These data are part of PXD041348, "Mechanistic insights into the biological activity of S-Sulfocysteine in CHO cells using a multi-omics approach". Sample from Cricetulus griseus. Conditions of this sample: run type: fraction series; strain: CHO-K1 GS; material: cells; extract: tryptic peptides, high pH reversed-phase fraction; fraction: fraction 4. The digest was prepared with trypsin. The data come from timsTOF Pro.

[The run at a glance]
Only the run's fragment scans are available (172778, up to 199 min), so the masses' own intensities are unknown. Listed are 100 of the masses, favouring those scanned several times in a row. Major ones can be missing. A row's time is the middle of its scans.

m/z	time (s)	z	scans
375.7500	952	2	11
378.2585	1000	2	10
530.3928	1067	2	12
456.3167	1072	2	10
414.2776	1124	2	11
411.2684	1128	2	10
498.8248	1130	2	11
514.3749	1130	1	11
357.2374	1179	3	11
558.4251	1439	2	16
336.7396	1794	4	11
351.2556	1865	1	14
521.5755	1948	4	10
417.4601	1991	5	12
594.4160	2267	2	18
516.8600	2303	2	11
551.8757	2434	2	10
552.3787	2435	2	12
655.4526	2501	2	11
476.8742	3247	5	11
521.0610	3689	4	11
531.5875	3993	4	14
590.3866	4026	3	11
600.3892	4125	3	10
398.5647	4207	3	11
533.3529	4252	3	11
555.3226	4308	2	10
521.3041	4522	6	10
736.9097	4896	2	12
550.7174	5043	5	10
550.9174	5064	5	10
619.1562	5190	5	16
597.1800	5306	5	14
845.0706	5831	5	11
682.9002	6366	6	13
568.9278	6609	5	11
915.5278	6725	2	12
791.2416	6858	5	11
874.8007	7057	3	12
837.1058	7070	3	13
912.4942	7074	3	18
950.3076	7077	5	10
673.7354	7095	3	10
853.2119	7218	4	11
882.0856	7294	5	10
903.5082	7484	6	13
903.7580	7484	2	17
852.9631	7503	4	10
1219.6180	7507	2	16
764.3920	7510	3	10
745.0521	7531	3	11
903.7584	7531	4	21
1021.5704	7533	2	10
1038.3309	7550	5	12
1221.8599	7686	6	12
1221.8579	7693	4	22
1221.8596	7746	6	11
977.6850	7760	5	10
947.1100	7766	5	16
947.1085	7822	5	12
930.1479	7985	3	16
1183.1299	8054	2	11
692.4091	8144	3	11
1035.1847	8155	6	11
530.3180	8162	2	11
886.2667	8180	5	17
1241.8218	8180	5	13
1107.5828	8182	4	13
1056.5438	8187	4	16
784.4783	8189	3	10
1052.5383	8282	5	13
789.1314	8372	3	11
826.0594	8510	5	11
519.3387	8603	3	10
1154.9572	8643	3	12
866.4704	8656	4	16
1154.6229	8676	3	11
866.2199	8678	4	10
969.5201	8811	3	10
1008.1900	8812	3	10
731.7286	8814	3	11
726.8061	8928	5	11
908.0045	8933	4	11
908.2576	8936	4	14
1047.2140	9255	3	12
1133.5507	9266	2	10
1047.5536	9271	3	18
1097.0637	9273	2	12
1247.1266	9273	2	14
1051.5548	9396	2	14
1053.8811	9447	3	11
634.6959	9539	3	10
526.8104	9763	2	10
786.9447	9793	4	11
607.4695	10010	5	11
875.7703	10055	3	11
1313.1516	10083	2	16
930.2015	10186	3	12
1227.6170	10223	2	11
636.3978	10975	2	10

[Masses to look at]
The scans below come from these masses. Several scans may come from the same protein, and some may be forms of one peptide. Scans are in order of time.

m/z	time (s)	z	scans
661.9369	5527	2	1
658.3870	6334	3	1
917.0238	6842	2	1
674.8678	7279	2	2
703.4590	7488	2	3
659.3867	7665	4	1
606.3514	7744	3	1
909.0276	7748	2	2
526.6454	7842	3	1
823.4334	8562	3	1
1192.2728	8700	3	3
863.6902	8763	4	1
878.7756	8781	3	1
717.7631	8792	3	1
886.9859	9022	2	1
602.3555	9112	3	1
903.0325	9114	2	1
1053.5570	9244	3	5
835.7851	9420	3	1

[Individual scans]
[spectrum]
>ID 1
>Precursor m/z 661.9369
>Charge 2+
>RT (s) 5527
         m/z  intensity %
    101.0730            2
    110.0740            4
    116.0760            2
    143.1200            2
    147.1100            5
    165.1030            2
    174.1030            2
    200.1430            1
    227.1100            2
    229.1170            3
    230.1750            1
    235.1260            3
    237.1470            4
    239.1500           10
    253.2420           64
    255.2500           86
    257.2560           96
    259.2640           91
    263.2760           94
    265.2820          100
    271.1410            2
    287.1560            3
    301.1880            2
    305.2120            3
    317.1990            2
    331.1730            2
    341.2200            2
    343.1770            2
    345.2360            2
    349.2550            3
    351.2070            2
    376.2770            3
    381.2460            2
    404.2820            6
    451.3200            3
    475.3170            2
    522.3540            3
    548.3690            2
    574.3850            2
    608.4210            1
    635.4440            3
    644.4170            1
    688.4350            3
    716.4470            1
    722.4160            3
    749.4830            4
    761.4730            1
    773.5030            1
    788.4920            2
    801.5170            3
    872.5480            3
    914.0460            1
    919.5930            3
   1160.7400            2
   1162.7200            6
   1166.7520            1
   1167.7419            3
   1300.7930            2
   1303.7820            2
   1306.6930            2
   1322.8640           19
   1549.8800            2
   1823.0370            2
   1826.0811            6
Putative peptide: (+304.21)-VAVNLAK(+304.21) [very likely]
Peak identities:
305.2120,tag ion
404.2820,b1
451.3200,y1
475.3170,b2
522.3540,y2
574.3850,b3
635.4440,y3
688.4350,b4
749.4830,y4
801.5170,b5
872.5480,b6
919.5930,y6
1322.8640,precursor

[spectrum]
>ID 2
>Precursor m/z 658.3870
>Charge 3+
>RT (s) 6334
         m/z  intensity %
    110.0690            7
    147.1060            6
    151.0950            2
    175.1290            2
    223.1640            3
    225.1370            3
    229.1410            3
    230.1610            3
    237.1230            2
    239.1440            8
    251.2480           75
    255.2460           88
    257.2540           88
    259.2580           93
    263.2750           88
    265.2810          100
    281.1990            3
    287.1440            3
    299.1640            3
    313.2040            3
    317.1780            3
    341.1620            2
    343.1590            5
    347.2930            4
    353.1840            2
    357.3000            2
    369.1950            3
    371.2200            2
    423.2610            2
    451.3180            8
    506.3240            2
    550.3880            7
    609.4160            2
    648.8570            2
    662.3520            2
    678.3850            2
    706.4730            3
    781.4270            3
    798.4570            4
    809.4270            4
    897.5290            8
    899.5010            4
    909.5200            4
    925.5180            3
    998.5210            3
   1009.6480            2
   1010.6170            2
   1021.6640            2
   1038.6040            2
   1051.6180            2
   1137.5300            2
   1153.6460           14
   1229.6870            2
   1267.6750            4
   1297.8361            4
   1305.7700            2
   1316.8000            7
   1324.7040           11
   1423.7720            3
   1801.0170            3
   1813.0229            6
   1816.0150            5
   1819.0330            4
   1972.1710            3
Putative peptide: (+304.21)-RFSMVIDNGVVK(+304.21) [very likely]
Peak identities:
451.3180,y1
550.3880,y2
678.3850,b3-NH3
706.4730,y4
809.4270,b4-NH3
897.5290,a5
925.5180,b5
1010.6170,a6
1038.6040,b6
1153.6460,b7
1267.6750,b8
1324.7040,b9
1423.7720,b10

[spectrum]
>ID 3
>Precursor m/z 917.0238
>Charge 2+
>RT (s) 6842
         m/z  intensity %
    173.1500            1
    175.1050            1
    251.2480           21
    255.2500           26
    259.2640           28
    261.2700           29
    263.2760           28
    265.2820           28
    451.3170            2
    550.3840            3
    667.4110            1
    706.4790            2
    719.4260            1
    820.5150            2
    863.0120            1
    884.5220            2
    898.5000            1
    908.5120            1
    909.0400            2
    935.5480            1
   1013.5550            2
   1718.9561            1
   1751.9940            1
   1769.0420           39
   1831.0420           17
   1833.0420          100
Against scan 2, this peptide measures about 140.11 Da lighter. The peaks in common include scan 2's y1, y2 and y4. Moved by the same mass: scan 2's b6 to 898.5000 (b5 here).
Putative peptide: (+304.21)-FSM(+15.99)VIDNGVVK(+304.21) [very likely]
Peak identities:
451.3170,y1
550.3840,y2
706.4790,y4
820.5150,y5
898.5000,b5
908.5120,precursor-NH3++
935.5480,y6
1833.0420,precursor

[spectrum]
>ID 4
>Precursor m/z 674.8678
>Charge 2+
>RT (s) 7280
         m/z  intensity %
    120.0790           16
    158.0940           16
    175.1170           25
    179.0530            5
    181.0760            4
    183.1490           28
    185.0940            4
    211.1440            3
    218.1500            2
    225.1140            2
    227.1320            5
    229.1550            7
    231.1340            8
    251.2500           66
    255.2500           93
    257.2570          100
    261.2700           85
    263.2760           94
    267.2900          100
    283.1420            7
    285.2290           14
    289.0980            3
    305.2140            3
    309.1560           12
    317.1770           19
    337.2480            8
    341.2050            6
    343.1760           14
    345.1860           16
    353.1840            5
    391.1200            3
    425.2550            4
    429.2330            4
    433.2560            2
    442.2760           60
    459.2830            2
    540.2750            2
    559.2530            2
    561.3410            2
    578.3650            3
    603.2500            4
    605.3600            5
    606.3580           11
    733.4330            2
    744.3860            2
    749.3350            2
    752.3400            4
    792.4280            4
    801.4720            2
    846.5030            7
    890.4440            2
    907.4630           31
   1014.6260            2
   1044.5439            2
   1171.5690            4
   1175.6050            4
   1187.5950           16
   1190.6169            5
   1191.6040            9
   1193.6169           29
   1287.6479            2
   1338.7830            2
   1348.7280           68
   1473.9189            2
Putative peptide: (+304.21)-PGFWDPIGR [near certain]
Peak identities:
120.0790,Imm-F
158.0940,y1-NH3
175.1170,y1
305.2140,tag ion
425.2550,y4-NH3
442.2760,y4
459.2830,b2
540.2750,y5-NH3
578.3650,a3
606.3580,b3
792.4280,b4
890.4440,y7
907.4630,b5
1348.7280,precursor

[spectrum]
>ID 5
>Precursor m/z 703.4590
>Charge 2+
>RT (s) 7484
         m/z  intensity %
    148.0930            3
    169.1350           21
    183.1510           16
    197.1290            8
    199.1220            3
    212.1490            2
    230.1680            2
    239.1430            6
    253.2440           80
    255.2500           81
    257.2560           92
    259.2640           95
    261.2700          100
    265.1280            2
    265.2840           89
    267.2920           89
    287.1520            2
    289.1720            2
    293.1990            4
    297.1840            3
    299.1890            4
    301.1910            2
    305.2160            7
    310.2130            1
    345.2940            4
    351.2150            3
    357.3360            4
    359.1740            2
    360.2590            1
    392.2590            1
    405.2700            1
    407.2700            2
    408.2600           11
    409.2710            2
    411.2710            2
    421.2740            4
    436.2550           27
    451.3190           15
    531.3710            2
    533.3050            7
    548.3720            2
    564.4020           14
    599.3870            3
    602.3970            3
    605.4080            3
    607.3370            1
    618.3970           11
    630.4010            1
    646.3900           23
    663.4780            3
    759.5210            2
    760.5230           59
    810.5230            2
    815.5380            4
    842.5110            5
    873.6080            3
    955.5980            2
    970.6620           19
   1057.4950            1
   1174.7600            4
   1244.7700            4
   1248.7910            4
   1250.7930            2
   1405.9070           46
Putative peptide: (+304.21)-MPIPVIK(+304.21) [near certain]
Peak identities:
305.2160,tag ion
408.2600,a1
436.2550,b1
451.3190,y1
533.3050,b2
564.4020,y2
618.3970,a3
646.3900,b3
663.4780,y3
760.5230,y4
842.5110,b5
873.6080,y5
955.5980,b6
970.6620,y6
1405.9070,precursor

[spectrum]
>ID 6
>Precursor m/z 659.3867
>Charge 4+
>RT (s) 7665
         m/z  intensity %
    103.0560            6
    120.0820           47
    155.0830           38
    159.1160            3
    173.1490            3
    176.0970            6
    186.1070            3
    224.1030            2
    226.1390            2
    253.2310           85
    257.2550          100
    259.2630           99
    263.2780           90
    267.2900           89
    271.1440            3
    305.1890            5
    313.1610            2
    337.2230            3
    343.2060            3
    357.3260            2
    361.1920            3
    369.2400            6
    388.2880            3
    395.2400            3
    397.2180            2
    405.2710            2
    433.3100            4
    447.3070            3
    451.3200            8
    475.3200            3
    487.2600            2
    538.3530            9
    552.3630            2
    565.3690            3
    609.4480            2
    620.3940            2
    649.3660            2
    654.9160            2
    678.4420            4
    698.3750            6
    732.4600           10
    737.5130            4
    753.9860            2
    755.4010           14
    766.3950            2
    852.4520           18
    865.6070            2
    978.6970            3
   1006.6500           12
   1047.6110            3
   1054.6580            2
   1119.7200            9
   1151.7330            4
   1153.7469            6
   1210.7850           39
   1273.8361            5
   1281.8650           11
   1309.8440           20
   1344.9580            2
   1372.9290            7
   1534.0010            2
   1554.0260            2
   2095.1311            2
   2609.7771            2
Putative peptide: (+304.21)-K(+304.21)GVLFGVPGAFTPGC(+57.02)SK(+304.21) [near certain]
Peak identities:
120.0820,Imm-F
433.3100,y1-H2O
447.3070,b3++
451.3200,y1
538.3530,y2
698.3750,y3
732.4600,b9++
737.5130,b1
755.4010,y4
852.4520,y5
865.6070,a3
1153.7469,b5
1210.7850,b6
1309.8440,b7

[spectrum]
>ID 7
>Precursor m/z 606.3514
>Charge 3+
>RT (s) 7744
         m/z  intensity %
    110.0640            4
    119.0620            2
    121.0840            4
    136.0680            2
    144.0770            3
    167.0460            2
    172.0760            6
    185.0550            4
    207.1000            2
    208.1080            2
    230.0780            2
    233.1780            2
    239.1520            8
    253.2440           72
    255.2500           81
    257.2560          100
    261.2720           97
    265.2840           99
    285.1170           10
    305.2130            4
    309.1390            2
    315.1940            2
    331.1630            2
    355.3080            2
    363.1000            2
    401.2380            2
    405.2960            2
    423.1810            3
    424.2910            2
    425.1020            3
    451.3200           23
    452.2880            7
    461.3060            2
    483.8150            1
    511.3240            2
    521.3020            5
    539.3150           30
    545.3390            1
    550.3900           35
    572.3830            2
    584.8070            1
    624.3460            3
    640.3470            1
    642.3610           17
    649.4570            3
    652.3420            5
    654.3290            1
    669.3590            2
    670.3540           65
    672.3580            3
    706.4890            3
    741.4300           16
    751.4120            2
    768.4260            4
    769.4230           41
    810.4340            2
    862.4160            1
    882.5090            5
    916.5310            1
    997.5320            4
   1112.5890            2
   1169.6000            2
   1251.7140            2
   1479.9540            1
Compared with scan 3, this peptide measures about 16.00 Da lighter. Recurring here: that scan's y1 and y2. Moved by the same mass: that scan's b5 to 882.5090.
Putative peptide: (+304.21)-FSMVIDNGVVK(+304.21) [near certain]
Peak identities:
305.2130,tag ion
424.2910,a1
451.3200,y1
452.2880,b1
511.3240,a2
521.3020,b2-H2O
539.3150,b2
550.3900,y2
642.3610,a3
649.4570,y3
652.3420,b3-H2O
670.3540,b3
741.4300,a4
751.4120,b4-H2O
769.4230,b4
882.5090,b5
997.5320,b6

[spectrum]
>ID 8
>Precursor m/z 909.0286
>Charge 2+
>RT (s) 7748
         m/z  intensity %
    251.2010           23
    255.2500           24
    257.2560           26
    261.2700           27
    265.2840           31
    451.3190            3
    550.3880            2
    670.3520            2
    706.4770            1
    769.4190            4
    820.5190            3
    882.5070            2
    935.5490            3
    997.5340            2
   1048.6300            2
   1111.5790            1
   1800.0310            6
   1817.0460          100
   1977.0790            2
The same neutral mass as scan 7, in a different charge state and at about the same time. The peaks in common include that scan's b3, b4, b5, b6, y1 and y2.
Putative peptide: (+304.21)-FSMVIDNGVVK(+304.21) [very likely]
Peak identities:
451.3190,y1
550.3880,y2
670.3520,b3
706.4770,y4
769.4190,b4
820.5190,y5
882.5070,b5
935.5490,y6
997.5340,b6
1048.6300,y7
1111.5790,b7
1817.0460,precursor

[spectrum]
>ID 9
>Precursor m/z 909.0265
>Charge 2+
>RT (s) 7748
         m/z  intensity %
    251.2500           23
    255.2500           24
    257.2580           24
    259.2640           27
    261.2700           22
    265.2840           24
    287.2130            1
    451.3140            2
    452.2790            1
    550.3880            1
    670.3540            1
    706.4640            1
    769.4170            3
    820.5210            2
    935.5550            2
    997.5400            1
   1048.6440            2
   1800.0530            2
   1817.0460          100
Same precursor as scan 8 and at about the same time. Shared peaks include scan 8's b3, b4, b6, y1, y2, y5, y6 and y7.
Putative peptide: (+304.21)-FSMVIDNGVVK(+304.21) [very likely]
Peak identities:
451.3140,y1
452.2790,b1
550.3880,y2
670.3540,b3
769.4170,b4
820.5210,y5
935.5550,y6
997.5400,b6
1048.6440,y7
1817.0460,precursor

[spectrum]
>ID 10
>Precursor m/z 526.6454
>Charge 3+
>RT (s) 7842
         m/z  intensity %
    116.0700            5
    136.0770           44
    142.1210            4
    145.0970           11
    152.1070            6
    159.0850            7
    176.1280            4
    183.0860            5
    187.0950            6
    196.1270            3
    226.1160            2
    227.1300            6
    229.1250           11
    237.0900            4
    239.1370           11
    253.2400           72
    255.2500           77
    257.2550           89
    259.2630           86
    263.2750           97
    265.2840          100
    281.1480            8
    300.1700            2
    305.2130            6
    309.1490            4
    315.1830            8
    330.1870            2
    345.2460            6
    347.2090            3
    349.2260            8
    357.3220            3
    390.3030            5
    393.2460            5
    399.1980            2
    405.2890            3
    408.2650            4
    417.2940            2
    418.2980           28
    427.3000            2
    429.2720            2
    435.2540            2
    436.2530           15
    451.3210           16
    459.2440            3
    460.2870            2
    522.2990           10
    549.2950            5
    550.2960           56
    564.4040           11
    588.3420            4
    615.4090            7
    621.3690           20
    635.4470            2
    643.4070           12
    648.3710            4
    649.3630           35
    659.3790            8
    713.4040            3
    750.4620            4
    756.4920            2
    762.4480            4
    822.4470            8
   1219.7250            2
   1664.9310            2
Putative peptide: (+304.21)-LPQIYAQLTAR [very likely]
Peak identities:
136.0770,Imm-Y
229.1250,y2-NH3
305.2130,tag ion
347.2090,y3
390.3030,a1
418.2980,b1
460.2870,y4
588.3420,y5
615.4090,a3
643.4070,b3
659.3790,y6
756.4920,b4
822.4470,y7

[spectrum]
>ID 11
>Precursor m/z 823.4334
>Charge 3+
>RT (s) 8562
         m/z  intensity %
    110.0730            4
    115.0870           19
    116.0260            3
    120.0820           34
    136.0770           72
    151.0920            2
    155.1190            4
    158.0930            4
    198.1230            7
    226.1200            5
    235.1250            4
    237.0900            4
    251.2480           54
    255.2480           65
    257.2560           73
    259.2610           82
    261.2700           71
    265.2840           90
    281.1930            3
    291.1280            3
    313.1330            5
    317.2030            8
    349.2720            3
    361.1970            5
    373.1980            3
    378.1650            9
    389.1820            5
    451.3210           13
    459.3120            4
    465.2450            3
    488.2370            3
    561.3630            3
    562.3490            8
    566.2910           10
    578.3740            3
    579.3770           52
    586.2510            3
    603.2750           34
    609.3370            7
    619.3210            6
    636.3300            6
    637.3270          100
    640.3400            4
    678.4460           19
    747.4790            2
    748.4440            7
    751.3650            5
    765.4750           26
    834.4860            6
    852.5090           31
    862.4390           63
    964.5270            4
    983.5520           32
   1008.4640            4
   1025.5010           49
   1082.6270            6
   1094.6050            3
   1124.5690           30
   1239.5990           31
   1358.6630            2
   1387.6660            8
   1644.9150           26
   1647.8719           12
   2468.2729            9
Putative peptide: (+304.21)-C(+57.02)TAPQYVDFVMSSVQK(+304.21) [near certain]
Peak identities:
120.0820,Imm-F
136.0770,Imm-Y
198.1230,internal PQ-CO
226.1200,internal PQ
378.1650,internal YVD
389.1820,internal PQY
451.3210,y1
465.2450,b1
561.3630,y2-H2O
562.3490,y2-NH3
566.2910,b2
579.3770,y2
603.2750,internal PQYVD
609.3370,a3
619.3210,b3-H2O
637.3270,b3
678.4460,y3
748.4440,y4-NH3
765.4750,y4
852.5090,y5
862.4390,b5
983.5520,y6
1025.5010,b6
1082.6270,y7
1124.5690,b7
1239.5990,b8
2468.2729,precursor

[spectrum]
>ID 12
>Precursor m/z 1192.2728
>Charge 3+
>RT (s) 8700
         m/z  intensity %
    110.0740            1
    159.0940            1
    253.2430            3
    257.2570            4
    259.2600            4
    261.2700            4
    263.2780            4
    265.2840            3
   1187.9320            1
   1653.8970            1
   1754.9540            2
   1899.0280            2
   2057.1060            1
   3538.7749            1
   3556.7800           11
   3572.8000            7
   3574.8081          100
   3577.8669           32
Putative peptide: (+304.21)-LNDHFPLVVWQTGSGTQTNMNVNEVISNR [toss-up]
Peak identities:
110.0740,Imm-H
159.0940,Imm-W
1653.8970,b11
1754.9540,b12
1899.0280,b14
2057.1060,b16
3574.8081,precursor

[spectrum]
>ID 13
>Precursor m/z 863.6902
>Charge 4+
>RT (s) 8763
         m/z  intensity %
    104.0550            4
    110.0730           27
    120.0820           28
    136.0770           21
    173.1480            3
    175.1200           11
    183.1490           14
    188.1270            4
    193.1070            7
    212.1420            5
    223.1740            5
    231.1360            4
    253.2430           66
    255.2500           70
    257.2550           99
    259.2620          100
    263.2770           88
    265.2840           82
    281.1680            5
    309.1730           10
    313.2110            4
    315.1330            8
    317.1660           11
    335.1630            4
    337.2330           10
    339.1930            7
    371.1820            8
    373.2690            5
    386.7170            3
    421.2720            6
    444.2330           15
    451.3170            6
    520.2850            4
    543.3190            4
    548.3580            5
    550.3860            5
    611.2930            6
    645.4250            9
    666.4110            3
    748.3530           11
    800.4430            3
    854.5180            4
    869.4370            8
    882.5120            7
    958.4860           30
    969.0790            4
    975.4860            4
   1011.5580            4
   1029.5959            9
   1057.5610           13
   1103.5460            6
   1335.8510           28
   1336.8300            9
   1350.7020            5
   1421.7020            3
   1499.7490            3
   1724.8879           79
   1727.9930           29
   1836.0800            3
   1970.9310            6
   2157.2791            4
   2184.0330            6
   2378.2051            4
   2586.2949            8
Putative peptide: (+304.21)-THTQDAVPLTLGQEFSGYVQQVHYAMAR [very likely]
Peak identities:
104.0550,Imm-M
110.0730,Imm-H
120.0820,Imm-F
136.0770,Imm-Y
175.1200,y1
386.7170,b4++
444.2330,b5++
520.2850,b7-H2O++
543.3190,b2
611.2930,y5
748.3530,y6
869.4370,b5-H2O
958.4860,b6
975.4860,y8
1057.5610,b7
1103.5460,y9
1970.9310,y17
2378.2051,y21-NH3

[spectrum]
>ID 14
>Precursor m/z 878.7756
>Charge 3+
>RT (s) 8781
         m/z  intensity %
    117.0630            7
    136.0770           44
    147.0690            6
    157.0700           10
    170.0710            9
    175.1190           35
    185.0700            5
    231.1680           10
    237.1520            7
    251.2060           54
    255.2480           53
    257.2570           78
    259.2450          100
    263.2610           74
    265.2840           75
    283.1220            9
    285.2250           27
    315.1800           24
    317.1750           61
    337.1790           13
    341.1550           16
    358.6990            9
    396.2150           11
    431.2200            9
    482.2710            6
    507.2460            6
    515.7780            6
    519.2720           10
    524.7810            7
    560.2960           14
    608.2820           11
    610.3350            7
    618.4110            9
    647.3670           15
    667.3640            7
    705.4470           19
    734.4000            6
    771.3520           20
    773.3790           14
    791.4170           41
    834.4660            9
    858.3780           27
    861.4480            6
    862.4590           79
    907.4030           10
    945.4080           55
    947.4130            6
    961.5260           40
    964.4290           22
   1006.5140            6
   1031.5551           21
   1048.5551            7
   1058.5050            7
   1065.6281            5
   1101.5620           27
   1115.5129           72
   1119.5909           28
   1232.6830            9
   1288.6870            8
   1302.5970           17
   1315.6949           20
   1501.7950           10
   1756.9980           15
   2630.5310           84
Putative peptide: (+304.21)-VQDSGAVSALTWGLSSYTC(+57.02)ATR [near certain]
Peak identities:
136.0770,Imm-Y
175.1190,y1
608.2820,y5
647.3670,b3
734.4000,b4
771.3520,y6
791.4170,b5
834.4660,a6
858.3780,y7
862.4590,b6
945.4080,y8
961.5260,b7
1048.5551,b8
1115.5129,y10
1119.5909,b9
1232.6830,b10
1501.7950,b12-H2O

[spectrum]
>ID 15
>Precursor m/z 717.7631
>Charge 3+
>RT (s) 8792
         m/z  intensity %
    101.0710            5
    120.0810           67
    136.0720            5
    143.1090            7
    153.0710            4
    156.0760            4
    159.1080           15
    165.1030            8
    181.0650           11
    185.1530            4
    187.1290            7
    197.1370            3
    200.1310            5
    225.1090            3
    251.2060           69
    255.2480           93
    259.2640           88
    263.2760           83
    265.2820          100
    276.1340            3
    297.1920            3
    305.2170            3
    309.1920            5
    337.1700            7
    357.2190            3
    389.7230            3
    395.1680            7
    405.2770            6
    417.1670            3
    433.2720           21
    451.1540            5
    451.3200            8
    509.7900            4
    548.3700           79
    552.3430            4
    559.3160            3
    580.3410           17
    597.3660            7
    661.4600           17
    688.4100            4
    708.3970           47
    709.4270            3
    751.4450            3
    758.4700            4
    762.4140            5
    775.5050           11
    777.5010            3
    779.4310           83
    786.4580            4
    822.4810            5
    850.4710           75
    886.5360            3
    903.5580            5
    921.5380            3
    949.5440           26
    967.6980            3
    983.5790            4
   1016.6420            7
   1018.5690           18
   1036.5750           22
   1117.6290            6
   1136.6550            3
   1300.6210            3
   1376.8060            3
Putative peptide: (+304.21)-QFQAAVSVIQNLPK(+304.21) [near certain]
Peak identities:
101.0710,Imm-Q
120.0810,Imm-F
276.1340,internal FQ
305.2170,tag ion
405.2770,a1
433.2720,b1
451.3200,y1
548.3700,y2
552.3430,a2
580.3410,b2
661.4600,y3
708.3970,b3
751.4450,a4
758.4700,y4-NH3
762.4140,b4-NH3
775.5050,y4
779.4310,b4
822.4810,a5
850.4710,b5
886.5360,y5-NH3
903.5580,y5
949.5440,b6
1016.6420,y6
1018.5690,b7-H2O
1036.5750,b7
1117.6290,b8-H2O
1376.8060,b10

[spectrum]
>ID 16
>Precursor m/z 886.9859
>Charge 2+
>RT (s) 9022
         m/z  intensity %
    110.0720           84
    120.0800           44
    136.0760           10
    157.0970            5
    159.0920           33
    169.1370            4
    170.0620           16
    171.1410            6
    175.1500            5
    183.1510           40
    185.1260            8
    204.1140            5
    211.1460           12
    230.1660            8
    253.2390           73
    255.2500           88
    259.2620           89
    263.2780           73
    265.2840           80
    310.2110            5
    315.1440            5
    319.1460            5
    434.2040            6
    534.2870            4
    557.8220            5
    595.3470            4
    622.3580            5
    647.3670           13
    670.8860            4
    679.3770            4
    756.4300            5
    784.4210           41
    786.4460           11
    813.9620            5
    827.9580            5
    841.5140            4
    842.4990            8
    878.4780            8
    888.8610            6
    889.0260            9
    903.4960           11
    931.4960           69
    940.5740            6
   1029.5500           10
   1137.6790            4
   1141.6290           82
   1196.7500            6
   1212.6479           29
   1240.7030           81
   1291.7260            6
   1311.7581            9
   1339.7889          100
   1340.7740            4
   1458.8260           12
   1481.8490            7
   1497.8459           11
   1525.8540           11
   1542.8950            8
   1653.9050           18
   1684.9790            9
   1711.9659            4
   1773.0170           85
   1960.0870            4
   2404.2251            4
Putative peptide: (+304.21)-LNDHFPLVVWQT [near certain]
Peak identities:
110.0720,Imm-H
120.0800,Imm-F
159.0920,Imm-W
183.1510,internal PL-CO
211.1460,internal PL
310.2110,internal PLV
315.1440,internal WQ
434.2040,y3
647.3670,b3
756.4300,a4
784.4210,b4
878.4780,precursor-NH3++
903.4960,a5
931.4960,b5
1141.6290,b7
1240.7030,b8
1339.7889,b9
1497.8459,a10
1525.8540,b10
1653.9050,b11

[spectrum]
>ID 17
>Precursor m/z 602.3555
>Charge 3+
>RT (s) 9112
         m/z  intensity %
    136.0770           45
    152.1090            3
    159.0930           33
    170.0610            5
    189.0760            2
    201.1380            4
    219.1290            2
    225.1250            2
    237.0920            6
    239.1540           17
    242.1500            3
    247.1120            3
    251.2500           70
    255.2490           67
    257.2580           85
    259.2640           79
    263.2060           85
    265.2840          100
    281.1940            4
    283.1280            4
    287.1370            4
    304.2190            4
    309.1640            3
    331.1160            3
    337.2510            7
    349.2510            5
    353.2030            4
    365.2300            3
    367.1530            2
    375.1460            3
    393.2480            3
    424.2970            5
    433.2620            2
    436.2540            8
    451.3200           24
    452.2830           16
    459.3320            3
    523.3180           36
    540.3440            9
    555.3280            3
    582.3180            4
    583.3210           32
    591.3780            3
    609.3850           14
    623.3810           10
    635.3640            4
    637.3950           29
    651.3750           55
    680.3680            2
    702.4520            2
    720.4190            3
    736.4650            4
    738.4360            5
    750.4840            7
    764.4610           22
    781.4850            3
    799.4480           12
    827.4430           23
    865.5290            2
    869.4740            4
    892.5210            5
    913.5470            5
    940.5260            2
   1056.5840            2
Putative peptide: (+304.21)-FAQLQYLWK(+304.21) [near certain]
Peak identities:
136.0770,Imm-Y
159.0930,Imm-W
451.3200,y1
452.2830,b1
523.3180,b2
623.3810,a3
637.3950,y2
651.3750,b3
736.4650,a4
750.4840,y3
764.4610,b4
892.5210,b5
913.5470,y4

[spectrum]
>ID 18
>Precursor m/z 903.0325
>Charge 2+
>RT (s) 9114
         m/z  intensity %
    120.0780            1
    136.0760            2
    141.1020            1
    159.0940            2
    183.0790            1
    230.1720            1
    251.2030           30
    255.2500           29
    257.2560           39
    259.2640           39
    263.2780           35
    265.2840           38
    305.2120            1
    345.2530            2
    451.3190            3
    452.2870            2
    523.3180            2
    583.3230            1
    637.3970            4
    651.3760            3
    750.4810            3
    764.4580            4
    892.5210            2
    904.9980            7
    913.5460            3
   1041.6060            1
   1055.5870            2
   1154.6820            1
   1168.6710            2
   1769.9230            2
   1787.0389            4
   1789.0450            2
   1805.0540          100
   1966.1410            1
The same neutral mass as scan 17, at another charge and at about the same time. Shared peaks include scan 17's b2, b3, b4, b5, y1, y2, y3 and y4.
Putative peptide: (+304.21)-FAQLQYLWK(+304.21) [very likely]
Peak identities:
120.0780,Imm-F
136.0760,Imm-Y
159.0940,Imm-W
305.2120,tag ion
451.3190,y1
452.2870,b1
523.3180,b2
637.3970,y2
651.3760,b3
750.4810,y3
764.4580,b4
892.5210,b5
913.5460,y4
1041.6060,y5
1055.5870,b6
1154.6820,y6
1168.6710,b7
1805.0540,precursor

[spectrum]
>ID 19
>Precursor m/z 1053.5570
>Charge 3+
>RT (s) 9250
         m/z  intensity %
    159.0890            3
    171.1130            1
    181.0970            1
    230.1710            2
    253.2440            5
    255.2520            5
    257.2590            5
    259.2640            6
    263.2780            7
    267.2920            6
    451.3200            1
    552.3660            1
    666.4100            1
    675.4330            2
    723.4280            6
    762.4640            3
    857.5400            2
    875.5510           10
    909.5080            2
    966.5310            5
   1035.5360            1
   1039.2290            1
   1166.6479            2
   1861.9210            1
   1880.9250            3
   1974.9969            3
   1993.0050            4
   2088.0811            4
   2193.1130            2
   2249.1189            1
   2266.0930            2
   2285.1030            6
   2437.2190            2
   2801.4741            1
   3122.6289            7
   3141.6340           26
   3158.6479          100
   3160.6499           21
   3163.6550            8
Putative peptide: no confident match

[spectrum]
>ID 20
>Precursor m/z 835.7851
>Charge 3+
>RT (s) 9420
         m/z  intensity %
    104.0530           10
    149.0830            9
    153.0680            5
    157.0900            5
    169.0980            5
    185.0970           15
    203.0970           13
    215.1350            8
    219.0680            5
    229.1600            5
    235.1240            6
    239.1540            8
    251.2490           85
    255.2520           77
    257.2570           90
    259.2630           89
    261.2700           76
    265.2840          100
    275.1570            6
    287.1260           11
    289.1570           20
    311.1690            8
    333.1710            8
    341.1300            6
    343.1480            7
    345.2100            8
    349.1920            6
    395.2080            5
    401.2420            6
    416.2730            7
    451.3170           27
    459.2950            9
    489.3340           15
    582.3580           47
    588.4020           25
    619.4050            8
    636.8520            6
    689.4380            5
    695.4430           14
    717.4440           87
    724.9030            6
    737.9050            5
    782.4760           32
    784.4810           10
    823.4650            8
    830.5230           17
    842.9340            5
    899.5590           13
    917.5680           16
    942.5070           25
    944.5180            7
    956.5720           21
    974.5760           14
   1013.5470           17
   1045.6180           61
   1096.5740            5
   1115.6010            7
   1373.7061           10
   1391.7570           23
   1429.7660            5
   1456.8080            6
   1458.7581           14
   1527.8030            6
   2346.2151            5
Putative peptide: (+304.21)-ALVELSGAMNTTAC(+57.02)SLMK(+304.21) [near certain]
Peak identities:
104.0530,Imm-M
451.3170,y1
489.3340,b2
582.3580,y2
588.4020,b3
695.4430,y3
717.4440,b4
782.4760,y4
830.5230,b5
899.5590,b6-H2O
917.5680,b6
942.5070,y5
956.5720,b7-H2O
974.5760,b7
1013.5470,y6
1045.6180,b8
1096.5740,y7-H2O
1391.7570,b11

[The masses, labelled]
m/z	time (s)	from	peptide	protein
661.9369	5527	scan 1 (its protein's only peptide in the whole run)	(+304.21)-VAVNLAK(+304.21)	Gpr108 (rests on one peptide)
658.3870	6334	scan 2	(+304.21)-RFSMVIDNGVVK(+304.21)	Prdx5
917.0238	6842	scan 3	(+304.21)-FSM(+15.99)VIDNGVVK(+304.21)	Prdx5
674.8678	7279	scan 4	(+304.21)-PGFWDPIGR	ATP-dependent zinc metalloprotease YME1L1 (G3HT37)
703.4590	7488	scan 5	(+304.21)-MPIPVIK(+304.21)	Fumarate hydratase, mitochondrial (G3H6M5)
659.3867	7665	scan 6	(+304.21)-K(+304.21)GVLFGVPGAFTPGC(+57.02)SK(+304.21)	Prdx5
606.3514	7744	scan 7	(+304.21)-FSMVIDNGVVK(+304.21)	Prdx5
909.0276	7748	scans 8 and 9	(+304.21)-FSMVIDNGVVK(+304.21)	Prdx5
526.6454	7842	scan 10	(+304.21)-LPQIYAQLTAR	Slc66a3
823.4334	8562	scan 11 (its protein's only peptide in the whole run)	(+304.21)-C(+57.02)TAPQYVDFVMSSVQK(+304.21)	Dual specificity protein phosphatase 8 (G3I553) (rests on one peptide)
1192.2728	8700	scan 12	(+304.21)-LNDHFPLVVWQTGSGTQTNMNVNEVISNR (uncertain)	Fumarate hydratase, mitochondrial (G3H6M5), if the peptide is right
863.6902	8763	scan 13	(+304.21)-THTQDAVPLTLGQEFSGYVQQVHYAMAR	Fumarate hydratase, mitochondrial (G3H6M5)
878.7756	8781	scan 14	(+304.21)-VQDSGAVSALTWGLSSYTC(+57.02)ATR	Slc66a3
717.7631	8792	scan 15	(+304.21)-QFQAAVSVIQNLPK(+304.21)	a variant or close relative of ATP-dependent zinc metalloprotease YME1L1 (G3HT37)
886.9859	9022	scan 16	(+304.21)-LNDHFPLVVWQT	Fumarate hydratase, mitochondrial (G3H6M5)
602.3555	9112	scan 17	(+304.21)-FAQLQYLWK(+304.21)	Slc66a3
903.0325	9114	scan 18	(+304.21)-FAQLQYLWK(+304.21)	Slc66a3
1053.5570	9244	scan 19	unknown	-
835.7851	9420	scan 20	(+304.21)-ALVELSGAMNTTAC(+57.02)SLMK(+304.21)	Fumarate hydratase, mitochondrial (G3H6M5)

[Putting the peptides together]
- Scans 2, 3, 6, 7, 8 and 9: 3 peptides of Peroxiredoxin-5 (Prdx5, G3I887). These scans cover residues 85-101 and 179-190 of its 213 residues.
- Scans 4 and 15: 2 peptides of ATP-dependent zinc metalloprotease YME1L1 (I79_014051, G3HT37) or of its close relatives.
- Scans 5, 13, 16 and 20: 4 peptides of Fumarate hydratase, mitochondrial (Fh, G3H6M5). These scans cover residues 85-91, 129-140, 231-258 and 317-334 of its 507 residues. Scan 12 may belong here too.
- Scans 10, 14, 17 and 18: 3 peptides of Solute carrier family 66 member 3 (Slc66a3, A0A8C2MPH6). These scans cover residues 22-32 and 130-160 of its 202 residues.